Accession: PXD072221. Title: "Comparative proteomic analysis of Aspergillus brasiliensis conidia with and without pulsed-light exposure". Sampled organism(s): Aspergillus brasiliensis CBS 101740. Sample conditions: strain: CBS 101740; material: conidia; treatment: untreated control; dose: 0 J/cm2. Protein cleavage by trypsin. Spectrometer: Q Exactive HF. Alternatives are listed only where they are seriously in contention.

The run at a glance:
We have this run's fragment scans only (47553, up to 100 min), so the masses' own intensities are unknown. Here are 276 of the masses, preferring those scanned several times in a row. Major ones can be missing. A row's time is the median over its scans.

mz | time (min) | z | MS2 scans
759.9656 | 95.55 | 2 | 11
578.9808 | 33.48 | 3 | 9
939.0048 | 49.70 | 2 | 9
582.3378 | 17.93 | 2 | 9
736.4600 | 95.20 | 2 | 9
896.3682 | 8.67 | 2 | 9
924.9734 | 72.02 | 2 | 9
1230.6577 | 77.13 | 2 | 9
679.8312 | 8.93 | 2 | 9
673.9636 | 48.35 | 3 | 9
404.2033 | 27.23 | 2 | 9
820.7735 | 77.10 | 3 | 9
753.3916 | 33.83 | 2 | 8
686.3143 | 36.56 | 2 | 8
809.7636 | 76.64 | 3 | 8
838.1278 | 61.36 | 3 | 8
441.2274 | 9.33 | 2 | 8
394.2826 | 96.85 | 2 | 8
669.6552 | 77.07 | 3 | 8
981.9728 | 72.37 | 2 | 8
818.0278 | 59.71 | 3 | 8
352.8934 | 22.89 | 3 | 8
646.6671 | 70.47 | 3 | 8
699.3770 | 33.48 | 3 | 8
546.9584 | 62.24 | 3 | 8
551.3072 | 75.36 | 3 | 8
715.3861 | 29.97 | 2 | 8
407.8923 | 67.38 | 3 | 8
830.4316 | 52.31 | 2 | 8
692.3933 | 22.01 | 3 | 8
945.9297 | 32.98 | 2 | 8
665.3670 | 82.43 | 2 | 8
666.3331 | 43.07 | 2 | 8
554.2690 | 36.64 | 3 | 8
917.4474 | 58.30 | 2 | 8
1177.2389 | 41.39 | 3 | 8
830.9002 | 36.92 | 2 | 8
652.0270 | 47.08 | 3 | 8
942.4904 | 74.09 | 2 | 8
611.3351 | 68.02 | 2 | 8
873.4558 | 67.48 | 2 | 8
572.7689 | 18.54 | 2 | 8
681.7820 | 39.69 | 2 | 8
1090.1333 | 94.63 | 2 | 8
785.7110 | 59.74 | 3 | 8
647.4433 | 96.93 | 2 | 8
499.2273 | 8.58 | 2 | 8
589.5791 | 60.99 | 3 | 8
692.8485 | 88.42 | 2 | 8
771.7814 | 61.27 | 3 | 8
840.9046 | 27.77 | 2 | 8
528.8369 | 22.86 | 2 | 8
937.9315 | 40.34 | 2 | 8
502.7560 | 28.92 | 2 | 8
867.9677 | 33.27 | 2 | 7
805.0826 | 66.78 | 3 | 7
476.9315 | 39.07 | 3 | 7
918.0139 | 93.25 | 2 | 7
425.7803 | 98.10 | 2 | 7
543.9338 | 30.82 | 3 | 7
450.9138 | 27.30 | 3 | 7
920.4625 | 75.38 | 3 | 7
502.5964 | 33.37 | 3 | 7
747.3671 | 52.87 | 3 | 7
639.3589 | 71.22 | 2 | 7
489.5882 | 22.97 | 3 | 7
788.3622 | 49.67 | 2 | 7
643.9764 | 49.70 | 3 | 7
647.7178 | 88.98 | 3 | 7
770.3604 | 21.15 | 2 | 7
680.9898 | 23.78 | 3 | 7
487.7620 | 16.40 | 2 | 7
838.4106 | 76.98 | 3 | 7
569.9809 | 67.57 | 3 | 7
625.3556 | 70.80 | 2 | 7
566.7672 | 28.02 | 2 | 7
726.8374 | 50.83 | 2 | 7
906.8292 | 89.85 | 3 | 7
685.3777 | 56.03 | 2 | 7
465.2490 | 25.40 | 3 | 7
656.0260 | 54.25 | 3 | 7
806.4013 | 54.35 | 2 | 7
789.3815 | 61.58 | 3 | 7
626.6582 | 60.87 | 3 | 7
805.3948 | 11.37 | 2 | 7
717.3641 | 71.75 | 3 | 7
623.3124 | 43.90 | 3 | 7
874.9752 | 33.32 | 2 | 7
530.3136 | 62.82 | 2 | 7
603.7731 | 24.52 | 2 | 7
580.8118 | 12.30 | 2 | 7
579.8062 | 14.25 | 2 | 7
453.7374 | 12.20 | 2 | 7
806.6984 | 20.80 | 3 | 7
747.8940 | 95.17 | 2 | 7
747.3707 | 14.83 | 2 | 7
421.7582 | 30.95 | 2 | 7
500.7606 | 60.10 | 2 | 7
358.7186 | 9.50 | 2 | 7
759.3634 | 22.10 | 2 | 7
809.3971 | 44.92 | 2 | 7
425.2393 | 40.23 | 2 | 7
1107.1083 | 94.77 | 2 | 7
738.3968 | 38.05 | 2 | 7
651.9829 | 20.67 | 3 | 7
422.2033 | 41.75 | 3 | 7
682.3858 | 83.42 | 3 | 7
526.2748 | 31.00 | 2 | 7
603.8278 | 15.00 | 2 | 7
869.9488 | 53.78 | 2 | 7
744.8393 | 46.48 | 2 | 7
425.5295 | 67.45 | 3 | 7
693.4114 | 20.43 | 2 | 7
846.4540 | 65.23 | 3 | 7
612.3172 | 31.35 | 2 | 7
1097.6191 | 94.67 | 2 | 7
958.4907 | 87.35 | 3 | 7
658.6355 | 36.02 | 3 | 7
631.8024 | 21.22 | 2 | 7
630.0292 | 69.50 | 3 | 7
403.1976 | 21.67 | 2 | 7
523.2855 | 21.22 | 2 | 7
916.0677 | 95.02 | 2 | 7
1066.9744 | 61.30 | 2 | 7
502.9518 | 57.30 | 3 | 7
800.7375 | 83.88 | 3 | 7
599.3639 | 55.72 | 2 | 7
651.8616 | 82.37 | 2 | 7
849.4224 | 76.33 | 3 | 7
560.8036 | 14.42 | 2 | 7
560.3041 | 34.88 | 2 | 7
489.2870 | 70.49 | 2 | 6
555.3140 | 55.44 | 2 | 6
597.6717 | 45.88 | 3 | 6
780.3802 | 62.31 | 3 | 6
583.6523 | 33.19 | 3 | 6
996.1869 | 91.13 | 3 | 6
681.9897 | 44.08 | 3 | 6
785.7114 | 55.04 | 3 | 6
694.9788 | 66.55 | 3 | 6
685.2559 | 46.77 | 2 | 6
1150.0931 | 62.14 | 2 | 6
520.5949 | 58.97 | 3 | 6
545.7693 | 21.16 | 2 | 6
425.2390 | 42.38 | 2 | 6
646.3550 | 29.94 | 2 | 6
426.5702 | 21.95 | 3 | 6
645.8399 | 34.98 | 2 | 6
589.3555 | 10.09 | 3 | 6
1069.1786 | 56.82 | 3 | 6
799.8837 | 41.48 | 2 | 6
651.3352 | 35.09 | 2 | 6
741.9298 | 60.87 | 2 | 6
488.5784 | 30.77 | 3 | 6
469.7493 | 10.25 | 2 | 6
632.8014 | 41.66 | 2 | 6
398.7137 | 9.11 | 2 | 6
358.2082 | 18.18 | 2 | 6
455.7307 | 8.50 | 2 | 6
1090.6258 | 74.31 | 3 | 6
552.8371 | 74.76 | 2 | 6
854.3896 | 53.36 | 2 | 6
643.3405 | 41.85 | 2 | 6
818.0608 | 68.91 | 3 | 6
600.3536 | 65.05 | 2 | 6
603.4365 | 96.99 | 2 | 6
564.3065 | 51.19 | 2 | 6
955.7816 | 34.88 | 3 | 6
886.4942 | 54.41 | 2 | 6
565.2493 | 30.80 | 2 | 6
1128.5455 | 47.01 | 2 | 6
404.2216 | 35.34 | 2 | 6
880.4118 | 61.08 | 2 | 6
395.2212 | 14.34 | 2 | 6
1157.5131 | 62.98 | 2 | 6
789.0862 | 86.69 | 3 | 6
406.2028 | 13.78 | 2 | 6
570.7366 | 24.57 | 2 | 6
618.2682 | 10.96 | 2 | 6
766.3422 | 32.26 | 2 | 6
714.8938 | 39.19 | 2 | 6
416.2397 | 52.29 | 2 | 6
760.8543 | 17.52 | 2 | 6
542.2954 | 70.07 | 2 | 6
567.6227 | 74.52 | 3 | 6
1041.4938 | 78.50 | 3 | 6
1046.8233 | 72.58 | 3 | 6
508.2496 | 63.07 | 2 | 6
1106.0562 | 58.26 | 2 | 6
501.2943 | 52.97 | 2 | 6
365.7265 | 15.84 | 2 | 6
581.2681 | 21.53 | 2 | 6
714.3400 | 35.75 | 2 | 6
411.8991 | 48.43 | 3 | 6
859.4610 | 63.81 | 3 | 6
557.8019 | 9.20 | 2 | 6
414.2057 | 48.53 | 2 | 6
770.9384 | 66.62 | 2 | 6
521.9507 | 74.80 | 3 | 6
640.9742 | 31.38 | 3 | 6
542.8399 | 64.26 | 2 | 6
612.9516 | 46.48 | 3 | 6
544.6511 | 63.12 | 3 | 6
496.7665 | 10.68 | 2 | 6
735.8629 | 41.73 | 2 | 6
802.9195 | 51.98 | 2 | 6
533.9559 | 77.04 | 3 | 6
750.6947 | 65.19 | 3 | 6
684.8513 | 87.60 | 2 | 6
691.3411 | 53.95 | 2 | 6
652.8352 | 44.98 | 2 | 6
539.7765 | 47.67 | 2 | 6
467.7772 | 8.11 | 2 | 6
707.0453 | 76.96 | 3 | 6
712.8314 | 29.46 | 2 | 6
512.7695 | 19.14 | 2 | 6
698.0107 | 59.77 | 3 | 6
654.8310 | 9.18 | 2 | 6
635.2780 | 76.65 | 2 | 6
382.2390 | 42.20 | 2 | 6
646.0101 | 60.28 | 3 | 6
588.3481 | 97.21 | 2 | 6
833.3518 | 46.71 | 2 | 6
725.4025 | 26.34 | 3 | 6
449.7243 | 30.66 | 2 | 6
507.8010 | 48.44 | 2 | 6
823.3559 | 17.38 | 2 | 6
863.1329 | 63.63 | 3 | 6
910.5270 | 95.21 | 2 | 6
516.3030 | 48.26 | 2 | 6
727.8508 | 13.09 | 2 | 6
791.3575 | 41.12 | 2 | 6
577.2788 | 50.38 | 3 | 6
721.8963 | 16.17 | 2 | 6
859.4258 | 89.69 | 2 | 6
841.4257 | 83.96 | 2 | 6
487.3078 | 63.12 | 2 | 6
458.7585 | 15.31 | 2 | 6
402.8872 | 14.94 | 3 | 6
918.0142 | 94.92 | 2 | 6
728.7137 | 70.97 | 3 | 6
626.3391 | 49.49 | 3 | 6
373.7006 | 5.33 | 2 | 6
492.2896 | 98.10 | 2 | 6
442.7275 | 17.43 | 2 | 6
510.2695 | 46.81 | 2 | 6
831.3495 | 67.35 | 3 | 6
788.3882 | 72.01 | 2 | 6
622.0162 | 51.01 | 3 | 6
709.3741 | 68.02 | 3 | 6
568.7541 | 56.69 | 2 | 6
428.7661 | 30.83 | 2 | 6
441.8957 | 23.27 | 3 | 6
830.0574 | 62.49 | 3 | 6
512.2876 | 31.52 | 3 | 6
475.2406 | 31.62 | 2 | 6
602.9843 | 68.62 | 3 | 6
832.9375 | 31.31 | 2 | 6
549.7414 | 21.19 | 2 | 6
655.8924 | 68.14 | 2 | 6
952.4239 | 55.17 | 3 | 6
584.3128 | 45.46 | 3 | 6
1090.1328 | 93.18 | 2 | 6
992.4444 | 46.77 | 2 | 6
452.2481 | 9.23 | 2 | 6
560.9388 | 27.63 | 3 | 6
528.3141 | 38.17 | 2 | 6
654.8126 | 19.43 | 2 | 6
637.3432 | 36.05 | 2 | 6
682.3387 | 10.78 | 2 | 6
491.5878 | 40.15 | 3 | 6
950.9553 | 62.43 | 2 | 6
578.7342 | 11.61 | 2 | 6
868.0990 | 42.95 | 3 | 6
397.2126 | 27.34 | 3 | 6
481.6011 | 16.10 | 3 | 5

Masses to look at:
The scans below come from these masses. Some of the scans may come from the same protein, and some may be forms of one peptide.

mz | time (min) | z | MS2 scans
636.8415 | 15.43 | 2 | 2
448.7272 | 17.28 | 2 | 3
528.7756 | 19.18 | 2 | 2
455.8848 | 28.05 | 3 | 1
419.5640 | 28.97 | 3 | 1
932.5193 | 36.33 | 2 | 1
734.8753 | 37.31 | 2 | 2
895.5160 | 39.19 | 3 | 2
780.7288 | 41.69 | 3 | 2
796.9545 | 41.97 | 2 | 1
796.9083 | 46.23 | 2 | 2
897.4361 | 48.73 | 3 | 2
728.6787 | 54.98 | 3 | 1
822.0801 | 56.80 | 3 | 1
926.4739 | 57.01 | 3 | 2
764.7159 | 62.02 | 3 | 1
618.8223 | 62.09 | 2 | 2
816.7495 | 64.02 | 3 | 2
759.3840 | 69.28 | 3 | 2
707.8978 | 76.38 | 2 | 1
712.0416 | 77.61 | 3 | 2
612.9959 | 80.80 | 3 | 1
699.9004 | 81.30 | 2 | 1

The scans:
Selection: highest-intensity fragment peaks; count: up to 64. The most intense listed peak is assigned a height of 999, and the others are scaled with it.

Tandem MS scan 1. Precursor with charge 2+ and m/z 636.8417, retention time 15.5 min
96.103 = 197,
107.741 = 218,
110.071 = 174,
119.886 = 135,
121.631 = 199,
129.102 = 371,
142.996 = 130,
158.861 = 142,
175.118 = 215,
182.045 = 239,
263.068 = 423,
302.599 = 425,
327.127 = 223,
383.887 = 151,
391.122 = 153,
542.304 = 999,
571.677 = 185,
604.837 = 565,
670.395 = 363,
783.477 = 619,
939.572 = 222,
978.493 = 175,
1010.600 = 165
Identified fragments: 175.118 -> y1, 542.304 -> y5, 670.395 -> y6, 783.477 -> y7, 939.572 -> y9, 1010.600 -> y10, 263.068 -> b2, 391.122 -> b4, 327.127 -> b4-CH4SO, 604.837 -> precursor-CH4SO++
Peptide call: DM(ox)AGVLKPQAAR 99%
From: Pyruvate carboxylase (ASPBRDRAFT_127560, A0A1L9UI34)

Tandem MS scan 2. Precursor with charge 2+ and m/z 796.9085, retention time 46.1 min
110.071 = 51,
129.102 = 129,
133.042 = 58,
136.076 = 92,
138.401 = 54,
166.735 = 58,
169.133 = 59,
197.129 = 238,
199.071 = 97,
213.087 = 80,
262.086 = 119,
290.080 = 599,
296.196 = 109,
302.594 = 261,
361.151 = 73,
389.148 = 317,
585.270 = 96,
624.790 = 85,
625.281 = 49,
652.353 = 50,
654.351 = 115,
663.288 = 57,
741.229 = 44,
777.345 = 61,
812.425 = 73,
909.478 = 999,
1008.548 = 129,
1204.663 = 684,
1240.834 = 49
Identified fragments: 654.351 -> y6, 812.425 -> y8, 909.478 -> y9, 1008.548 -> y10, 1204.663 -> y12, 290.080 -> b2, 389.148 -> b3, 585.270 -> b5, 133.042 -> a1, 262.086 -> a2, 361.151 -> a3, 169.133 -> int(VP-CO), 197.129 -> int(VP), 296.196 -> int(VPV)
Peptide call: C(cam)EVPVVPGTPGPVER 90%
From: Pyruvate carboxylase (ASPBRDRAFT_127560, A0A1L9UI34)

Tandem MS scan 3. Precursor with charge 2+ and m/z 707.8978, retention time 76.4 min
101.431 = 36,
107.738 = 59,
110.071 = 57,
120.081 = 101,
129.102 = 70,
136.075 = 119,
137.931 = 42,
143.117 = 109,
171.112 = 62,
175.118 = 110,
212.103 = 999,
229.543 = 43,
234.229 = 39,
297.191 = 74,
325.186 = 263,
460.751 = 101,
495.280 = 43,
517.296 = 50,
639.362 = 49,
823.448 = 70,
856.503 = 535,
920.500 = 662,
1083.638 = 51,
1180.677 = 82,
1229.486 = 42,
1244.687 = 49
Identified fragments: 175.118 -> y1, 823.448 -> y6, 920.500 -> y7, 460.751 -> y7++, 517.296 -> y8++, 1244.687 -> y10, 171.112 -> b2, 856.503 -> y7-CH4SO, 1180.677 -> y10-CH4SO, 143.117 -> a2, 325.186 -> int(PNI), 120.081 -> imm F
Peptide call: AVPNIPFQM(ox)LLR 90%
From: Pyruvate carboxylase (ASPBRDRAFT_127560, A0A1L9UI34)

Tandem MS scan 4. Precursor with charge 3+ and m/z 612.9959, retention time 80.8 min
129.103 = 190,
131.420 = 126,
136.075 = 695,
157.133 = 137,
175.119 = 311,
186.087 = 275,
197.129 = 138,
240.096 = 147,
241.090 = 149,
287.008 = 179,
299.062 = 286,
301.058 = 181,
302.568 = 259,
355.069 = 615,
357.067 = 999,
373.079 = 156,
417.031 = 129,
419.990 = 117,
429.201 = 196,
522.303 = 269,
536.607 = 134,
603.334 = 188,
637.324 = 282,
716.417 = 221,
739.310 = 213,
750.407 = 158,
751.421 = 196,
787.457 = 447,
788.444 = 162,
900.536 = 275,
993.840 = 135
Identified fragments: 603.334 -> y5, 716.417 -> y6, 787.457 -> y7, 900.536 -> y8, 186.087 -> b2, 129.103 -> y1-H2O, 136.075 -> imm Y
Peptide call: GQYTPVGAYLAIDEIVK 90%
From: Pyruvate carboxylase (ASPBRDRAFT_127560, A0A1L9UI34)

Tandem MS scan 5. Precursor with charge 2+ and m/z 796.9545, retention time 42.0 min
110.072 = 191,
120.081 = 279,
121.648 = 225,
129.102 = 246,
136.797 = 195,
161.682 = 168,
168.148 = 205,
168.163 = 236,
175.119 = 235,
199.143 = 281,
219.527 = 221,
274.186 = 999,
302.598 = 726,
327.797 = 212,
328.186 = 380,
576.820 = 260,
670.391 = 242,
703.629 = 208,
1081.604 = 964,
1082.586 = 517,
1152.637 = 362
Identified fragments: 175.119 -> y1, 274.186 -> y2, 670.391 -> y6, 1081.604 -> y10, 1152.637 -> y11, 576.820 -> y11++, 199.143 -> b2, 328.186 -> b3
Peptide call: VVEIAPAKDLPADVR 99%
From: Pyruvate carboxylase (ASPBRDRAFT_127560, A0A1L9UI34)

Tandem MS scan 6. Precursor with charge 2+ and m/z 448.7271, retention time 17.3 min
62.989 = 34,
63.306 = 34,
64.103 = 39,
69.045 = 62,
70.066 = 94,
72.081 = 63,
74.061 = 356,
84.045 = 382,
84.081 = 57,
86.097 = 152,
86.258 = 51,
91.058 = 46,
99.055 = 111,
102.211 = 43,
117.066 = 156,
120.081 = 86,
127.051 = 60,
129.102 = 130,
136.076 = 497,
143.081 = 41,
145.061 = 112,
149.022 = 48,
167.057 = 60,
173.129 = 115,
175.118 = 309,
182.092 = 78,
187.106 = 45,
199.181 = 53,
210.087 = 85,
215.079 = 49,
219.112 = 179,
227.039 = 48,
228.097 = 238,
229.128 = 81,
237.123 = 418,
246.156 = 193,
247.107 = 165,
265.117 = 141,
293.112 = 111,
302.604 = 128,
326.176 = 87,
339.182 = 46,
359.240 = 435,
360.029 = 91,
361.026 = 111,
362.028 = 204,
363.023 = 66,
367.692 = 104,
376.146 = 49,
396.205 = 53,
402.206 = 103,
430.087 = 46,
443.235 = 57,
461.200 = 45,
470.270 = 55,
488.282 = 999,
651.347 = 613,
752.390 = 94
Identified fragments: 175.118 -> y1, 246.156 -> y2, 359.240 -> y3, 488.282 -> y4, 651.347 -> y5, 326.176 -> y5++, 752.390 -> y6, 145.061 -> b2, 229.128 -> y2-NH3, 470.270 -> y4-H2O, 367.692 -> y6-H2O++, 127.051 -> b2-H2O, 228.097 -> b3-H2O, 117.066 -> a2, 237.123 -> int(TY-CO), 247.107 -> int(TY-H2O), 265.117 -> int(TY), 293.112 -> int(YE), 74.061 -> imm T, 84.045 -> imm E-H2O, 86.097 -> imm L/I, 136.076 -> imm Y
Peptide call: GSTYEIAR 99%
From: Pyruvate carboxylase (ASPBRDRAFT_127560, A0A1L9UI34)

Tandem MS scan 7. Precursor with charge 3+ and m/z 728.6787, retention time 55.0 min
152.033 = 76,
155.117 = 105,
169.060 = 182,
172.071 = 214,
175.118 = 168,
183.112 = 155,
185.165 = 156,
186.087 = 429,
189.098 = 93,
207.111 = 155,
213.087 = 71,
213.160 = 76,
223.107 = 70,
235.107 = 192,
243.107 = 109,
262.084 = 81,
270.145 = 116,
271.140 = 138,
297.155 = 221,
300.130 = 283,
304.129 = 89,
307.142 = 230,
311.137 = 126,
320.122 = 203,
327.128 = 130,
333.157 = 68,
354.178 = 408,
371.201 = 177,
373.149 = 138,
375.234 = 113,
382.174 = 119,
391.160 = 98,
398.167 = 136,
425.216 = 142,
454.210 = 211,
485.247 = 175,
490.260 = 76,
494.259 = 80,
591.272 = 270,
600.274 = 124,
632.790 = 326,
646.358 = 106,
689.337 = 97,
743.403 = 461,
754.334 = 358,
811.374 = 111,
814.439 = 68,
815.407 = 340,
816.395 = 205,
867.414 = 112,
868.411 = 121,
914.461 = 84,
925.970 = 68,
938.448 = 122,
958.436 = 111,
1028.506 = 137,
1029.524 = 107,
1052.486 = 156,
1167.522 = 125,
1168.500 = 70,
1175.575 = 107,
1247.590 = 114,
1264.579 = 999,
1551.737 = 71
Identified fragments: 307.142 -> y2, 454.210 -> y3, 591.272 -> y4, 754.334 -> y5, 867.414 -> y6, 938.448 -> y7, 1052.486 -> y8, 1167.522 -> y9, 1264.579 -> y10, 632.790 -> y10++, 689.337 -> y11++, 1551.737 -> y13, 243.107 -> b3, 300.130 -> b4, 382.174 -> b5-NH3, 271.140 -> int(NGV), 327.128 -> int(PDN), 398.167 -> int(PDNA), 485.247 -> int(AIYH), 868.411 -> y6 13C
Peptide call: GANGVAYSSLPDNAIYHFC(cam)K 99%
From: Pyruvate carboxylase (ASPBRDRAFT_127560, A0A1L9UI34)

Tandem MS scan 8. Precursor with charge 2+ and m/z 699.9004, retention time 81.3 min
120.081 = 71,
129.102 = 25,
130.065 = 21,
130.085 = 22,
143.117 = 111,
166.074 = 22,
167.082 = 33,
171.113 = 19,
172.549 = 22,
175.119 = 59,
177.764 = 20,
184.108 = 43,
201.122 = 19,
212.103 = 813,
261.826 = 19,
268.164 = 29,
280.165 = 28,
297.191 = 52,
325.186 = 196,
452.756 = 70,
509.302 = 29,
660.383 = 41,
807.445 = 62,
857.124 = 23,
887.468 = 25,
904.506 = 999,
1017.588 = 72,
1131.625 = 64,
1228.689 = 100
Compared with scan 3, the neutral mass is about 15.99 Da lighter. Shared peaks include that scan's b2 and y1. Moved by the same mass, divided by the ion's charge: scan 3's y6 to 807.445, y7 to 904.506, y7++ to 452.756, y8++ to 509.302, y10 to 1228.689.
Identified fragments: 175.119 -> y1, 660.383 -> y5, 807.445 -> y6, 904.506 -> y7, 452.756 -> y7++, 1017.588 -> y8, 509.302 -> y8++, 1131.625 -> y9, 1228.689 -> y10, 171.113 -> b2, 268.164 -> b3, 887.468 -> y7-NH3, 143.117 -> a2, 184.108 -> int(PN-CO), 212.103 -> int(PN), 325.186 -> int(PNI), 120.081 -> imm F
Peptide call: AVPNIPFQMLLR 99%
From: Pyruvate carboxylase (ASPBRDRAFT_127560, A0A1L9UI34)

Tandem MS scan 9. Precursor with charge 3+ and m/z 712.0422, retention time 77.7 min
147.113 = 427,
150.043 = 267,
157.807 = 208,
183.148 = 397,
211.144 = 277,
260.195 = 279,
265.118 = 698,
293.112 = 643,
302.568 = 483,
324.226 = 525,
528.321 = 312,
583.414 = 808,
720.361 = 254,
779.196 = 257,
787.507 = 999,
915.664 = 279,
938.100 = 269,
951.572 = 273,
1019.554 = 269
Identified fragments: 147.113 -> y1, 260.195 -> y2, 583.414 -> y5, 787.507 -> y7, 293.112 -> b2, 720.361 -> b6, 265.118 -> a2, 183.148 -> int(PI-CO), 211.144 -> int(PI), 324.226 -> int(PII)
Peptide call: YEEVKAFTDTYGFPIIIK 90%
From: Pyruvate carboxylase (ASPBRDRAFT_127560, A0A1L9UI34)

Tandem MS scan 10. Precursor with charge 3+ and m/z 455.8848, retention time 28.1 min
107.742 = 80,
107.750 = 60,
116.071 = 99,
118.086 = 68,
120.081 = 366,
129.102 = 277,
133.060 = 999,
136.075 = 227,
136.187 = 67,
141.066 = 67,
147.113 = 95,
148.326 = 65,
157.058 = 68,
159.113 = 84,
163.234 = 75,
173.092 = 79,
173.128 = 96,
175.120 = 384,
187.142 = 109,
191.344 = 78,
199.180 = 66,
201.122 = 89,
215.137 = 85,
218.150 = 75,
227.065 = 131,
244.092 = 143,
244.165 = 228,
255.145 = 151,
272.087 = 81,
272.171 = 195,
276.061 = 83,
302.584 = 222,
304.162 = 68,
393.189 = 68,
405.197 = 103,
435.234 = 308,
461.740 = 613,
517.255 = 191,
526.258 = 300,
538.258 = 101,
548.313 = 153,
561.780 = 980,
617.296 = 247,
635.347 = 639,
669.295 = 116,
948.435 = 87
Identified fragments: 175.120 -> y1, 304.162 -> y2, 538.258 -> y4, 405.197 -> y6++, 461.740 -> y7++, 526.258 -> y8++, 561.780 -> y9++, 244.092 -> b2, 517.255 -> y8-H2O++, 617.296 -> y10-NH3++, 227.065 -> b2-NH3, 120.081 -> imm F
Peptide call: DQAELRDSFER 99%
From: Pyruvate carboxylase (ASPBRDRAFT_127560, A0A1L9UI34)

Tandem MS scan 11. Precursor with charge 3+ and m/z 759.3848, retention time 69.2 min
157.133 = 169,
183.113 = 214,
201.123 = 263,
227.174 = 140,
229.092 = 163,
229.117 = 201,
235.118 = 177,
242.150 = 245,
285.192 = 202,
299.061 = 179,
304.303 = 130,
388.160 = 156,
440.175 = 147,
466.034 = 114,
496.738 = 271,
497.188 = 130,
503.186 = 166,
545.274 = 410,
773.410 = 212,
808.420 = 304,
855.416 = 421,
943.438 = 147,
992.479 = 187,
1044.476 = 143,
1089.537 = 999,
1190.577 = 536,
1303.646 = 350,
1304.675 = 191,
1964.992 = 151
Identified fragments: 855.416 -> y7, 992.479 -> y8, 496.738 -> y8++, 1089.537 -> y9, 545.274 -> y9++, 1190.577 -> y10, 1303.646 -> y11, 808.420 -> y15++, 229.117 -> b2, 440.175 -> b5-NH3, 497.188 -> b6-NH3, 201.123 -> a2, 227.174 -> int(II), 229.092 -> int(GGN), 235.118 -> int(PH), 242.150 -> int(GAI), 503.186 -> int(HYDS)
Peptide call: LDGGNGFAGAIITPHYDSMLVK 90%
From: Pyruvate carboxylase (ASPBRDRAFT_127560, A0A1L9UI34)

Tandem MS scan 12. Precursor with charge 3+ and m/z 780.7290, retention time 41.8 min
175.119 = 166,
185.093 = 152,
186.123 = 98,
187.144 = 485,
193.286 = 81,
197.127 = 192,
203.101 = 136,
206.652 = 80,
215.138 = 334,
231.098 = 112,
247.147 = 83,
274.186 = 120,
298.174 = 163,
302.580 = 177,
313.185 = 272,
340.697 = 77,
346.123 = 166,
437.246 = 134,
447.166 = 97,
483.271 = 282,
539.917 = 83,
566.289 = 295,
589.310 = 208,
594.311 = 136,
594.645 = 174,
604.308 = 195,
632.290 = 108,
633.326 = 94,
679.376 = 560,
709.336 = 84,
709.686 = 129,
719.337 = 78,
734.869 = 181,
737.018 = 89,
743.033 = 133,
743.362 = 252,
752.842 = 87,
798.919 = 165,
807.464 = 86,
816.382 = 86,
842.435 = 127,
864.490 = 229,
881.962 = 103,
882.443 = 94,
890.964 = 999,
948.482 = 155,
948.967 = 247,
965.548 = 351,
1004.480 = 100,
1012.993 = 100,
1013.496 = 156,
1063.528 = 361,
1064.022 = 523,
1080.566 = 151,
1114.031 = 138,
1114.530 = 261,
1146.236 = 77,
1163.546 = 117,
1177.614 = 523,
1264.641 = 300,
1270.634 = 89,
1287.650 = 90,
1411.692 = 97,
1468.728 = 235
Identified fragments: 175.119 -> y1, 437.246 -> y3, 566.289 -> y4, 679.376 -> y5, 807.464 -> y6, 864.490 -> y7, 965.548 -> y8, 483.271 -> y8++, 1080.566 -> y9, 1177.614 -> y10, 589.310 -> y10++, 1264.641 -> y11, 1411.692 -> y12, 1468.728 -> y13, 734.869 -> y13++, 798.919 -> y14++, 842.435 -> y15++, 890.964 -> y16++, 948.482 -> y17++, 1012.993 -> y18++, 1063.528 -> y19++, 1114.031 -> y20++, 743.033 -> y20+++, 215.138 -> b2, 1163.546 -> b11, 881.962 -> y16-H2O++, 882.443 -> y16-NH3++, 1004.480 -> y18-NH3++, 197.127 -> b2-H2O, 298.174 -> b3-H2O, 187.144 -> a2, 185.093 -> int(PS), 186.123 -> int(KG), 203.101 -> int(TT), 231.098 -> int(TE), 313.185 -> int(PSK), 346.123 -> int(TED), 447.166 -> int(TTED), 604.308 -> int(PSKGFS), 743.362 -> y20+++ 13C, 1013.496 -> y18++ 13C, 1064.022 -> y19++ 13C, 1114.530 -> y20++ 13C
Peptide call: ITTEDPSKGFSPDTGKIEVYR 99%
From: Pyruvate carboxylase (ASPBRDRAFT_127560, A0A1L9UI34)

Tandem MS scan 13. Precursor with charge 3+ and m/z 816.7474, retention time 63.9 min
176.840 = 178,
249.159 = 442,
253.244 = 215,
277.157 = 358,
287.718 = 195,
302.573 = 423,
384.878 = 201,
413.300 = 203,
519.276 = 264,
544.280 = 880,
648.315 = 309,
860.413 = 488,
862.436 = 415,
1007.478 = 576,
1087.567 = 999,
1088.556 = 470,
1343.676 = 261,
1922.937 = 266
Identified fragments: 519.276 -> y5, 648.315 -> y6, 862.436 -> y8, 1087.567 -> y10, 544.280 -> y10++, 860.413 -> b8, 1007.478 -> b9, 1343.676 -> b13-H2O
Peptide call: KVEESGMVFVGPTPQTIESLGDK 90%
From: Pyruvate carboxylase (ASPBRDRAFT_127560, A0A1L9UI34)

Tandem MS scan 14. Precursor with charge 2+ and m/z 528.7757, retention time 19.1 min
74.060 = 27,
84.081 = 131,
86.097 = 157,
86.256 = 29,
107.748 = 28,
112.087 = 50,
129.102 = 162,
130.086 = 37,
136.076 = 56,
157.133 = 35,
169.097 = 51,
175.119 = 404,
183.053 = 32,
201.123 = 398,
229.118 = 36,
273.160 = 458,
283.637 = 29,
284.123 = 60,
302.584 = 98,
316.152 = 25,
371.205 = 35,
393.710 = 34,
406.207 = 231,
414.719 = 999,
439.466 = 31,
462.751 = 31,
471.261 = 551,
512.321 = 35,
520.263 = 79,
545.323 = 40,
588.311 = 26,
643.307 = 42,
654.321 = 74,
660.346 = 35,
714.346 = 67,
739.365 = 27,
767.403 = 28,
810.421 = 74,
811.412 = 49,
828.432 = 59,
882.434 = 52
Identified fragments: 175.119 -> y1, 273.160 -> y4++, 660.346 -> y5, 828.432 -> y7, 414.719 -> y7++, 471.261 -> y8++, 229.118 -> b2, 767.403 -> b7, 882.434 -> b8, 714.346 -> y6-NH3, 810.421 -> y7-H2O, 811.412 -> y7-NH3, 406.207 -> y7-NH3++, 462.751 -> y8-NH3++, 201.123 -> a2, 520.263 -> precursor-NH3++, 169.097 -> int(PA), 284.123 -> int(PAD), 371.205 -> int(DVR), 654.321 -> int(PADVRD), 86.097 -> imm L/I, 112.087 -> imm R-NH3
Peptide call: DLPADVRDR 90%
From: Pyruvate carboxylase (ASPBRDRAFT_127560, A0A1L9UI34)

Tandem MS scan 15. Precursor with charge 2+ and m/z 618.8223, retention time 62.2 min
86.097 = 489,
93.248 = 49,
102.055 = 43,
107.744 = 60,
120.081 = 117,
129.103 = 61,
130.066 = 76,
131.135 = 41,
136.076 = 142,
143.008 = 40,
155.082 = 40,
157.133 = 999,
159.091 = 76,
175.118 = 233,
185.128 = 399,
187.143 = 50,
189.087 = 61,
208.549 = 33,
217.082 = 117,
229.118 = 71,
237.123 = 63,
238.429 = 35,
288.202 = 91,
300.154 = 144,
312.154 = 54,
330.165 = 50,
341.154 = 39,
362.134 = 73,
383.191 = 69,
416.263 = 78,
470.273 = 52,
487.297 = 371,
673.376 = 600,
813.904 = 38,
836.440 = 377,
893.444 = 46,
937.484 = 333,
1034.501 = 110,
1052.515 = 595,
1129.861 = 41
Identified fragments: 175.118 -> y1, 288.202 -> y2, 416.263 -> y3, 487.297 -> y4, 673.376 -> y5, 836.440 -> y6, 937.484 -> y7, 1052.515 -> y8, 185.128 -> b2, 300.154 -> b3, 470.273 -> y4-NH3, 1034.501 -> y8-H2O, 383.191 -> b4-H2O, 157.133 -> a2, 189.087 -> int(DT-CO), 217.082 -> int(DT), 229.118 -> int(LD), 312.154 -> int(LDT-H2O), 330.165 -> int(LDT), 86.097 -> imm L/I, 136.076 -> imm Y, 159.091 -> imm W
Peptide call: ALDTYWAQLR 99%
From: Pyruvate carboxylase (ASPBRDRAFT_127560, A0A1L9UI34)

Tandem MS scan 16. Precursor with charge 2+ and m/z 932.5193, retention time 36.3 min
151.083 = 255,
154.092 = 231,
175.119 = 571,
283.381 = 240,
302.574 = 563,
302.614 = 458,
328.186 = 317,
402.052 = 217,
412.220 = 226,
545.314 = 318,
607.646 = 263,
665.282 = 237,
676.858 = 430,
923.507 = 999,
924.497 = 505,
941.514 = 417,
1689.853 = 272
Against scan 5, this peptide measures about 271.13 Da heavier. Shared peaks include that scan's b3 and y1. Shifted by that mass: that scan's y2 to 545.314 (y4 here), y6 to 941.514 (y8 here).
Identified fragments: 175.119 -> y1, 545.314 -> y4, 941.514 -> y8, 676.858 -> y12++, 328.186 -> b3, 923.507 -> b9, 924.497 -> y8-NH3, 412.220 -> int(PAKD)
Peptide call: VVEIAPAKDLPADVRDR 90%
From: Pyruvate carboxylase (ASPBRDRAFT_127560, A0A1L9UI34)

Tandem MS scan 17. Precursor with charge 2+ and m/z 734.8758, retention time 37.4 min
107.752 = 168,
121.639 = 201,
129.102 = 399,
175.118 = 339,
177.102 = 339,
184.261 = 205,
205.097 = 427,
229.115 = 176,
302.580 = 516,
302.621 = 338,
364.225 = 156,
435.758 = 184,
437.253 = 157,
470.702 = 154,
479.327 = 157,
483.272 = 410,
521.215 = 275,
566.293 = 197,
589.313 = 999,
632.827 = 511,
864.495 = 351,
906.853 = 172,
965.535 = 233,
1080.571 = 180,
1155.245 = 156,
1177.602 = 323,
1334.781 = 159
Against scan 12, this peptide measures about 871.43 Da lighter. Recurring here: that scan's y3, y4, y7, y8, y8++, y9, y10 and y10++.
Identified fragments: 175.118 -> y1, 437.253 -> y3, 566.293 -> y4, 864.495 -> y7, 965.535 -> y8, 483.272 -> y8++, 1080.571 -> y9, 1177.602 -> y10, 589.313 -> y10++, 632.827 -> y11++, 205.097 -> b2, 177.102 -> a2
Peptide call: GFSPDTGKIEVYR 99%
From: Pyruvate carboxylase (ASPBRDRAFT_127560, A0A1L9UI34)

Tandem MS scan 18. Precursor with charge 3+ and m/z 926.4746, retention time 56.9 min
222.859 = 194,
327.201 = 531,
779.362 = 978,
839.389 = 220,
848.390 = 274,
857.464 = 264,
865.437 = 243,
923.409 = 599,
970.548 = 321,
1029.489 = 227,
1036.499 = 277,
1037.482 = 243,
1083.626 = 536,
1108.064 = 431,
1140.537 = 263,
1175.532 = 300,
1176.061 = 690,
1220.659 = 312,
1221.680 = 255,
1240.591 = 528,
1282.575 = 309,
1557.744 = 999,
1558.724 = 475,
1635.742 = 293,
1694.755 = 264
Identified fragments: 923.409 -> y8, 1036.499 -> y9, 1240.591 -> y11, 1557.744 -> y14, 779.362 -> y14++, 857.464 -> b8, 970.548 -> b9, 1083.626 -> b10, 839.389 -> y15-NH3++
Peptide call: IALEHGVHLIHPGYGFLSENAEFAR 90%
From: Pyruvate carboxylase (ASPBRDRAFT_127560, A0A1L9UI34)

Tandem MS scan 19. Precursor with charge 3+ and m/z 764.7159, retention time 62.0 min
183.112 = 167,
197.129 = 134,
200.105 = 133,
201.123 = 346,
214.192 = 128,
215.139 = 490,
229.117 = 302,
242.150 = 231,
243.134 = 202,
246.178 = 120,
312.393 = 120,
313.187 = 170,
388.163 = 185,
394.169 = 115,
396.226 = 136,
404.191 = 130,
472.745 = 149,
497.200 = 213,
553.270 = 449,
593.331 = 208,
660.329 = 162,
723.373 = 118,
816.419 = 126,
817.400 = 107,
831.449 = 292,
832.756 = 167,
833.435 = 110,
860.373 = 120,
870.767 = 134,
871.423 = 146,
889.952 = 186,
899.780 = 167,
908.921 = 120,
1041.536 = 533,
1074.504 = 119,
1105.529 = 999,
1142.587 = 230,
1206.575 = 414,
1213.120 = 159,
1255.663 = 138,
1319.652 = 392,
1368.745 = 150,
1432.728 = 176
Against scan 11, this peptide measures about 15.99 Da heavier. Shared peaks include scan 11's b2. Moved by the same mass, divided by the ion's charge: that scan's y7 to 871.423, y9 to 1105.529, y9++ to 553.270, y10 to 1206.575, y11 to 1319.652.
Identified fragments: 246.178 -> y2, 593.331 -> y5, 871.423 -> y7, 1105.529 -> y9, 553.270 -> y9++, 1206.575 -> y10, 1319.652 -> y11, 660.329 -> y11++, 1432.728 -> y12, 816.419 -> y15++, 889.952 -> y16++, 229.117 -> b2, 860.373 -> b10, 1255.663 -> y11-CH4SO, 1368.745 -> y12-CH4SO, 497.200 -> b6-NH3, 201.123 -> a2, 215.139 -> int(IT), 242.150 -> int(GAI)
Peptide call: LDGGNGFAGAIITPHYDSM(ox)LVK 90%
From: Pyruvate carboxylase (ASPBRDRAFT_127560, A0A1L9UI34)

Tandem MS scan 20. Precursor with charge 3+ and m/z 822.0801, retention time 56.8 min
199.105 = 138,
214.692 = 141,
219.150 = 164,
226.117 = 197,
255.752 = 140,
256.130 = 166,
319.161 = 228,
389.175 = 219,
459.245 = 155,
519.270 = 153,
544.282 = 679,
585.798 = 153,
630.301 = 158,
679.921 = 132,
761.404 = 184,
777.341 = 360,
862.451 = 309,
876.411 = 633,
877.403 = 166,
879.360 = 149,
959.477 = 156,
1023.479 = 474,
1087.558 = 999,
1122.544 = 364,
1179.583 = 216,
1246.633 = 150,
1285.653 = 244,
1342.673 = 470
Relative to scan 13, the neutral mass is about 16.00 Da heavier. Shared peaks include that scan's y5, y8, y10 and y10++. Moved by the same mass: scan 13's b8 to 876.411, b9 to 1023.479.
Identified fragments: 319.161 -> y3, 519.270 -> y5, 761.404 -> y7, 862.451 -> y8, 1087.558 -> y10, 544.282 -> y10++, 1285.653 -> y12, 1342.673 -> y13, 630.301 -> b6, 777.341 -> b7, 389.175 -> b7++, 876.411 -> b8, 1023.479 -> b9, 1122.544 -> b10, 1179.583 -> b11, 585.798 -> y11-H2O++, 959.477 -> b9-CH4SO, 199.105 -> int(PT), 226.117 -> int(PQ), 256.130 -> int(GPT)
Peptide call: KVEESGM(ox)VFVGPTPQTIESLGDK 99%
From: Pyruvate carboxylase (ASPBRDRAFT_127560, A0A1L9UI34)

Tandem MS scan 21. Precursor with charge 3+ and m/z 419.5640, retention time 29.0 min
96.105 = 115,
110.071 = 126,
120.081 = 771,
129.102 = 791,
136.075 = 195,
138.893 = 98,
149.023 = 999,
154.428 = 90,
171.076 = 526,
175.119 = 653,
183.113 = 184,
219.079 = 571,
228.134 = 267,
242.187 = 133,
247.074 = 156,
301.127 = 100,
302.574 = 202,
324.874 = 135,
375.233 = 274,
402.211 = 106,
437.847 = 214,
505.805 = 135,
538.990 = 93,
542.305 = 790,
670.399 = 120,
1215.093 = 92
Against scan 1, this peptide measures about 16.00 Da lighter. Recurring here: scan 1's y1, y5 and y6. Moved by the same mass: scan 1's b2 to 247.074.
Identified fragments: 175.119 -> y1, 542.305 -> y5, 670.399 -> y6, 505.805 -> y10++, 247.074 -> b2, 219.079 -> a2, 228.134 -> int(AGV)
Peptide call: DMAGVLKPQAAR 90%
From: Pyruvate carboxylase (ASPBRDRAFT_127560, A0A1L9UI34)

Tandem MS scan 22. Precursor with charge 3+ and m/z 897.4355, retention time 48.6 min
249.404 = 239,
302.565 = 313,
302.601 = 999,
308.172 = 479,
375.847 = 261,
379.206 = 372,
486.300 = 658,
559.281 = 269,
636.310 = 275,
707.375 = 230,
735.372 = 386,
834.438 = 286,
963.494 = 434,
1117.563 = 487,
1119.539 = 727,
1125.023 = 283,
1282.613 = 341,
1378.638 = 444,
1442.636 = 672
Identified fragments: 486.300 -> y4, 1119.539 -> y10, 1282.613 -> y11, 1442.636 -> y12, 308.172 -> b3, 379.206 -> b4, 636.310 -> b7, 735.372 -> b8, 834.438 -> b9, 963.494 -> b10, 1378.638 -> y12-CH4SO, 1117.563 -> b12-H2O, 559.281 -> b12-H2O++
Peptide call: AVHAAEGVVEATIC(cam)YSGDM(ox)LNPNKK 90%
From: Pyruvate carboxylase (ASPBRDRAFT_127560, A0A1L9UI34)

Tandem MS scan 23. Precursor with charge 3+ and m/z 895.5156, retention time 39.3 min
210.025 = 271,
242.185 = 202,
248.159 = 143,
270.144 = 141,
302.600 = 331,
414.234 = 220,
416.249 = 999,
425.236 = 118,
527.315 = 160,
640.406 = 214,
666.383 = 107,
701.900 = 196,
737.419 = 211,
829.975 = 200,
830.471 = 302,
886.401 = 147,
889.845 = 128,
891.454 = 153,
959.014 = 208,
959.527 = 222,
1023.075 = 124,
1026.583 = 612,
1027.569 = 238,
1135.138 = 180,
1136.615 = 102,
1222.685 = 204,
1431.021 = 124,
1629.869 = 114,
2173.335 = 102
Identified fragments: 248.159 -> y2, 416.249 -> y4, 1026.583 -> y10, 959.014 -> y19++, 1023.075 -> y20++, 242.185 -> b2, 414.234 -> b4, 527.315 -> b5, 640.406 -> b6, 666.383 -> b12++, 701.900 -> b13++, 737.419 -> b14++, 829.975 -> b16++, 1135.138 -> b22++, 889.845 -> precursor-NH3+++, 270.144 -> int(PAT), 425.236 -> int(PLDV), 830.471 -> b16++ 13C
Peptide call: LKGDIIKPTLHDAAGKPLDVSVPATK 90%
From: Pyruvate carboxylase (ASPBRDRAFT_127560, A0A1L9UI34)

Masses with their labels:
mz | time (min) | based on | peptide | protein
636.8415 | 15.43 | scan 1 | DM(ox)AGVLKPQAAR | Pyruvate carboxylase (A0A1L9UI34)
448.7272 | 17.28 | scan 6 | GSTYEIAR | Pyruvate carboxylase (A0A1L9UI34)
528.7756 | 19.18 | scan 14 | DLPADVRDR | Pyruvate carboxylase (A0A1L9UI34)
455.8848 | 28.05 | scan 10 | DQAELRDSFER | Pyruvate carboxylase (A0A1L9UI34)
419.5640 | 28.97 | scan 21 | DMAGVLKPQAAR | Pyruvate carboxylase (A0A1L9UI34)
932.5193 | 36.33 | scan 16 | VVEIAPAKDLPADVRDR | Pyruvate carboxylase (A0A1L9UI34)
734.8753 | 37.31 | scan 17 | GFSPDTGKIEVYR | Pyruvate carboxylase (A0A1L9UI34)
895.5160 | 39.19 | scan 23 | LKGDIIKPTLHDAAGKPLDVSVPATK | Pyruvate carboxylase (A0A1L9UI34)
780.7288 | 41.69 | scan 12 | ITTEDPSKGFSPDTGKIEVYR | Pyruvate carboxylase (A0A1L9UI34)
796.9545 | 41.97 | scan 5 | VVEIAPAKDLPADVR | Pyruvate carboxylase (A0A1L9UI34)
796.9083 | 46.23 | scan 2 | C(cam)EVPVVPGTPGPVER | Pyruvate carboxylase (A0A1L9UI34)
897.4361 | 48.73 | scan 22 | AVHAAEGVVEATIC(cam)YSGDM(ox)LNPNKK | Pyruvate carboxylase (A0A1L9UI34)
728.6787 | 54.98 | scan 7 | GANGVAYSSLPDNAIYHFC(cam)K | Pyruvate carboxylase (A0A1L9UI34)
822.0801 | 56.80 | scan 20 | KVEESGM(ox)VFVGPTPQTIESLGDK | Pyruvate carboxylase (A0A1L9UI34)
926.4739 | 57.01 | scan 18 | IALEHGVHLIHPGYGFLSENAEFAR | Pyruvate carboxylase (A0A1L9UI34)
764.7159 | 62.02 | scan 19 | LDGGNGFAGAIITPHYDSM(ox)LVK | Pyruvate carboxylase (A0A1L9UI34)
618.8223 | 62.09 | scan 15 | ALDTYWAQLR | Pyruvate carboxylase (A0A1L9UI34)
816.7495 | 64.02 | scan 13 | KVEESGMVFVGPTPQTIESLGDK | Pyruvate carboxylase (A0A1L9UI34)
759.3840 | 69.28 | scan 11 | LDGGNGFAGAIITPHYDSMLVK | Pyruvate carboxylase (A0A1L9UI34)
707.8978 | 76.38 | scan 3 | AVPNIPFQM(ox)LLR | Pyruvate carboxylase (A0A1L9UI34)
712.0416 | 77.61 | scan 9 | YEEVKAFTDTYGFPIIIK | Pyruvate carboxylase (A0A1L9UI34)
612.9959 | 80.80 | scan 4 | GQYTPVGAYLAIDEIVK | Pyruvate carboxylase (A0A1L9UI34)
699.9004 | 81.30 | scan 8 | AVPNIPFQMLLR | Pyruvate carboxylase (A0A1L9UI34)

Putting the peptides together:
- Scans 1, 2, 3, 4, 5, 6, 7, 8, 9, 10, 11, 12, 13, 14, 15, 16, 17, 18, 19, 20, 21, 22 and 23: 19 peptides of Pyruvate carboxylase (ASPBRDRAFT_127560, A0A1L9UI34). These scans cover residues 94-158, 168-200, 215-225, 280-296, 384-404, 413-434, 439-446, 529-554, 648-679, 707-731, 756-767 and 847-856 of its 1192 residues.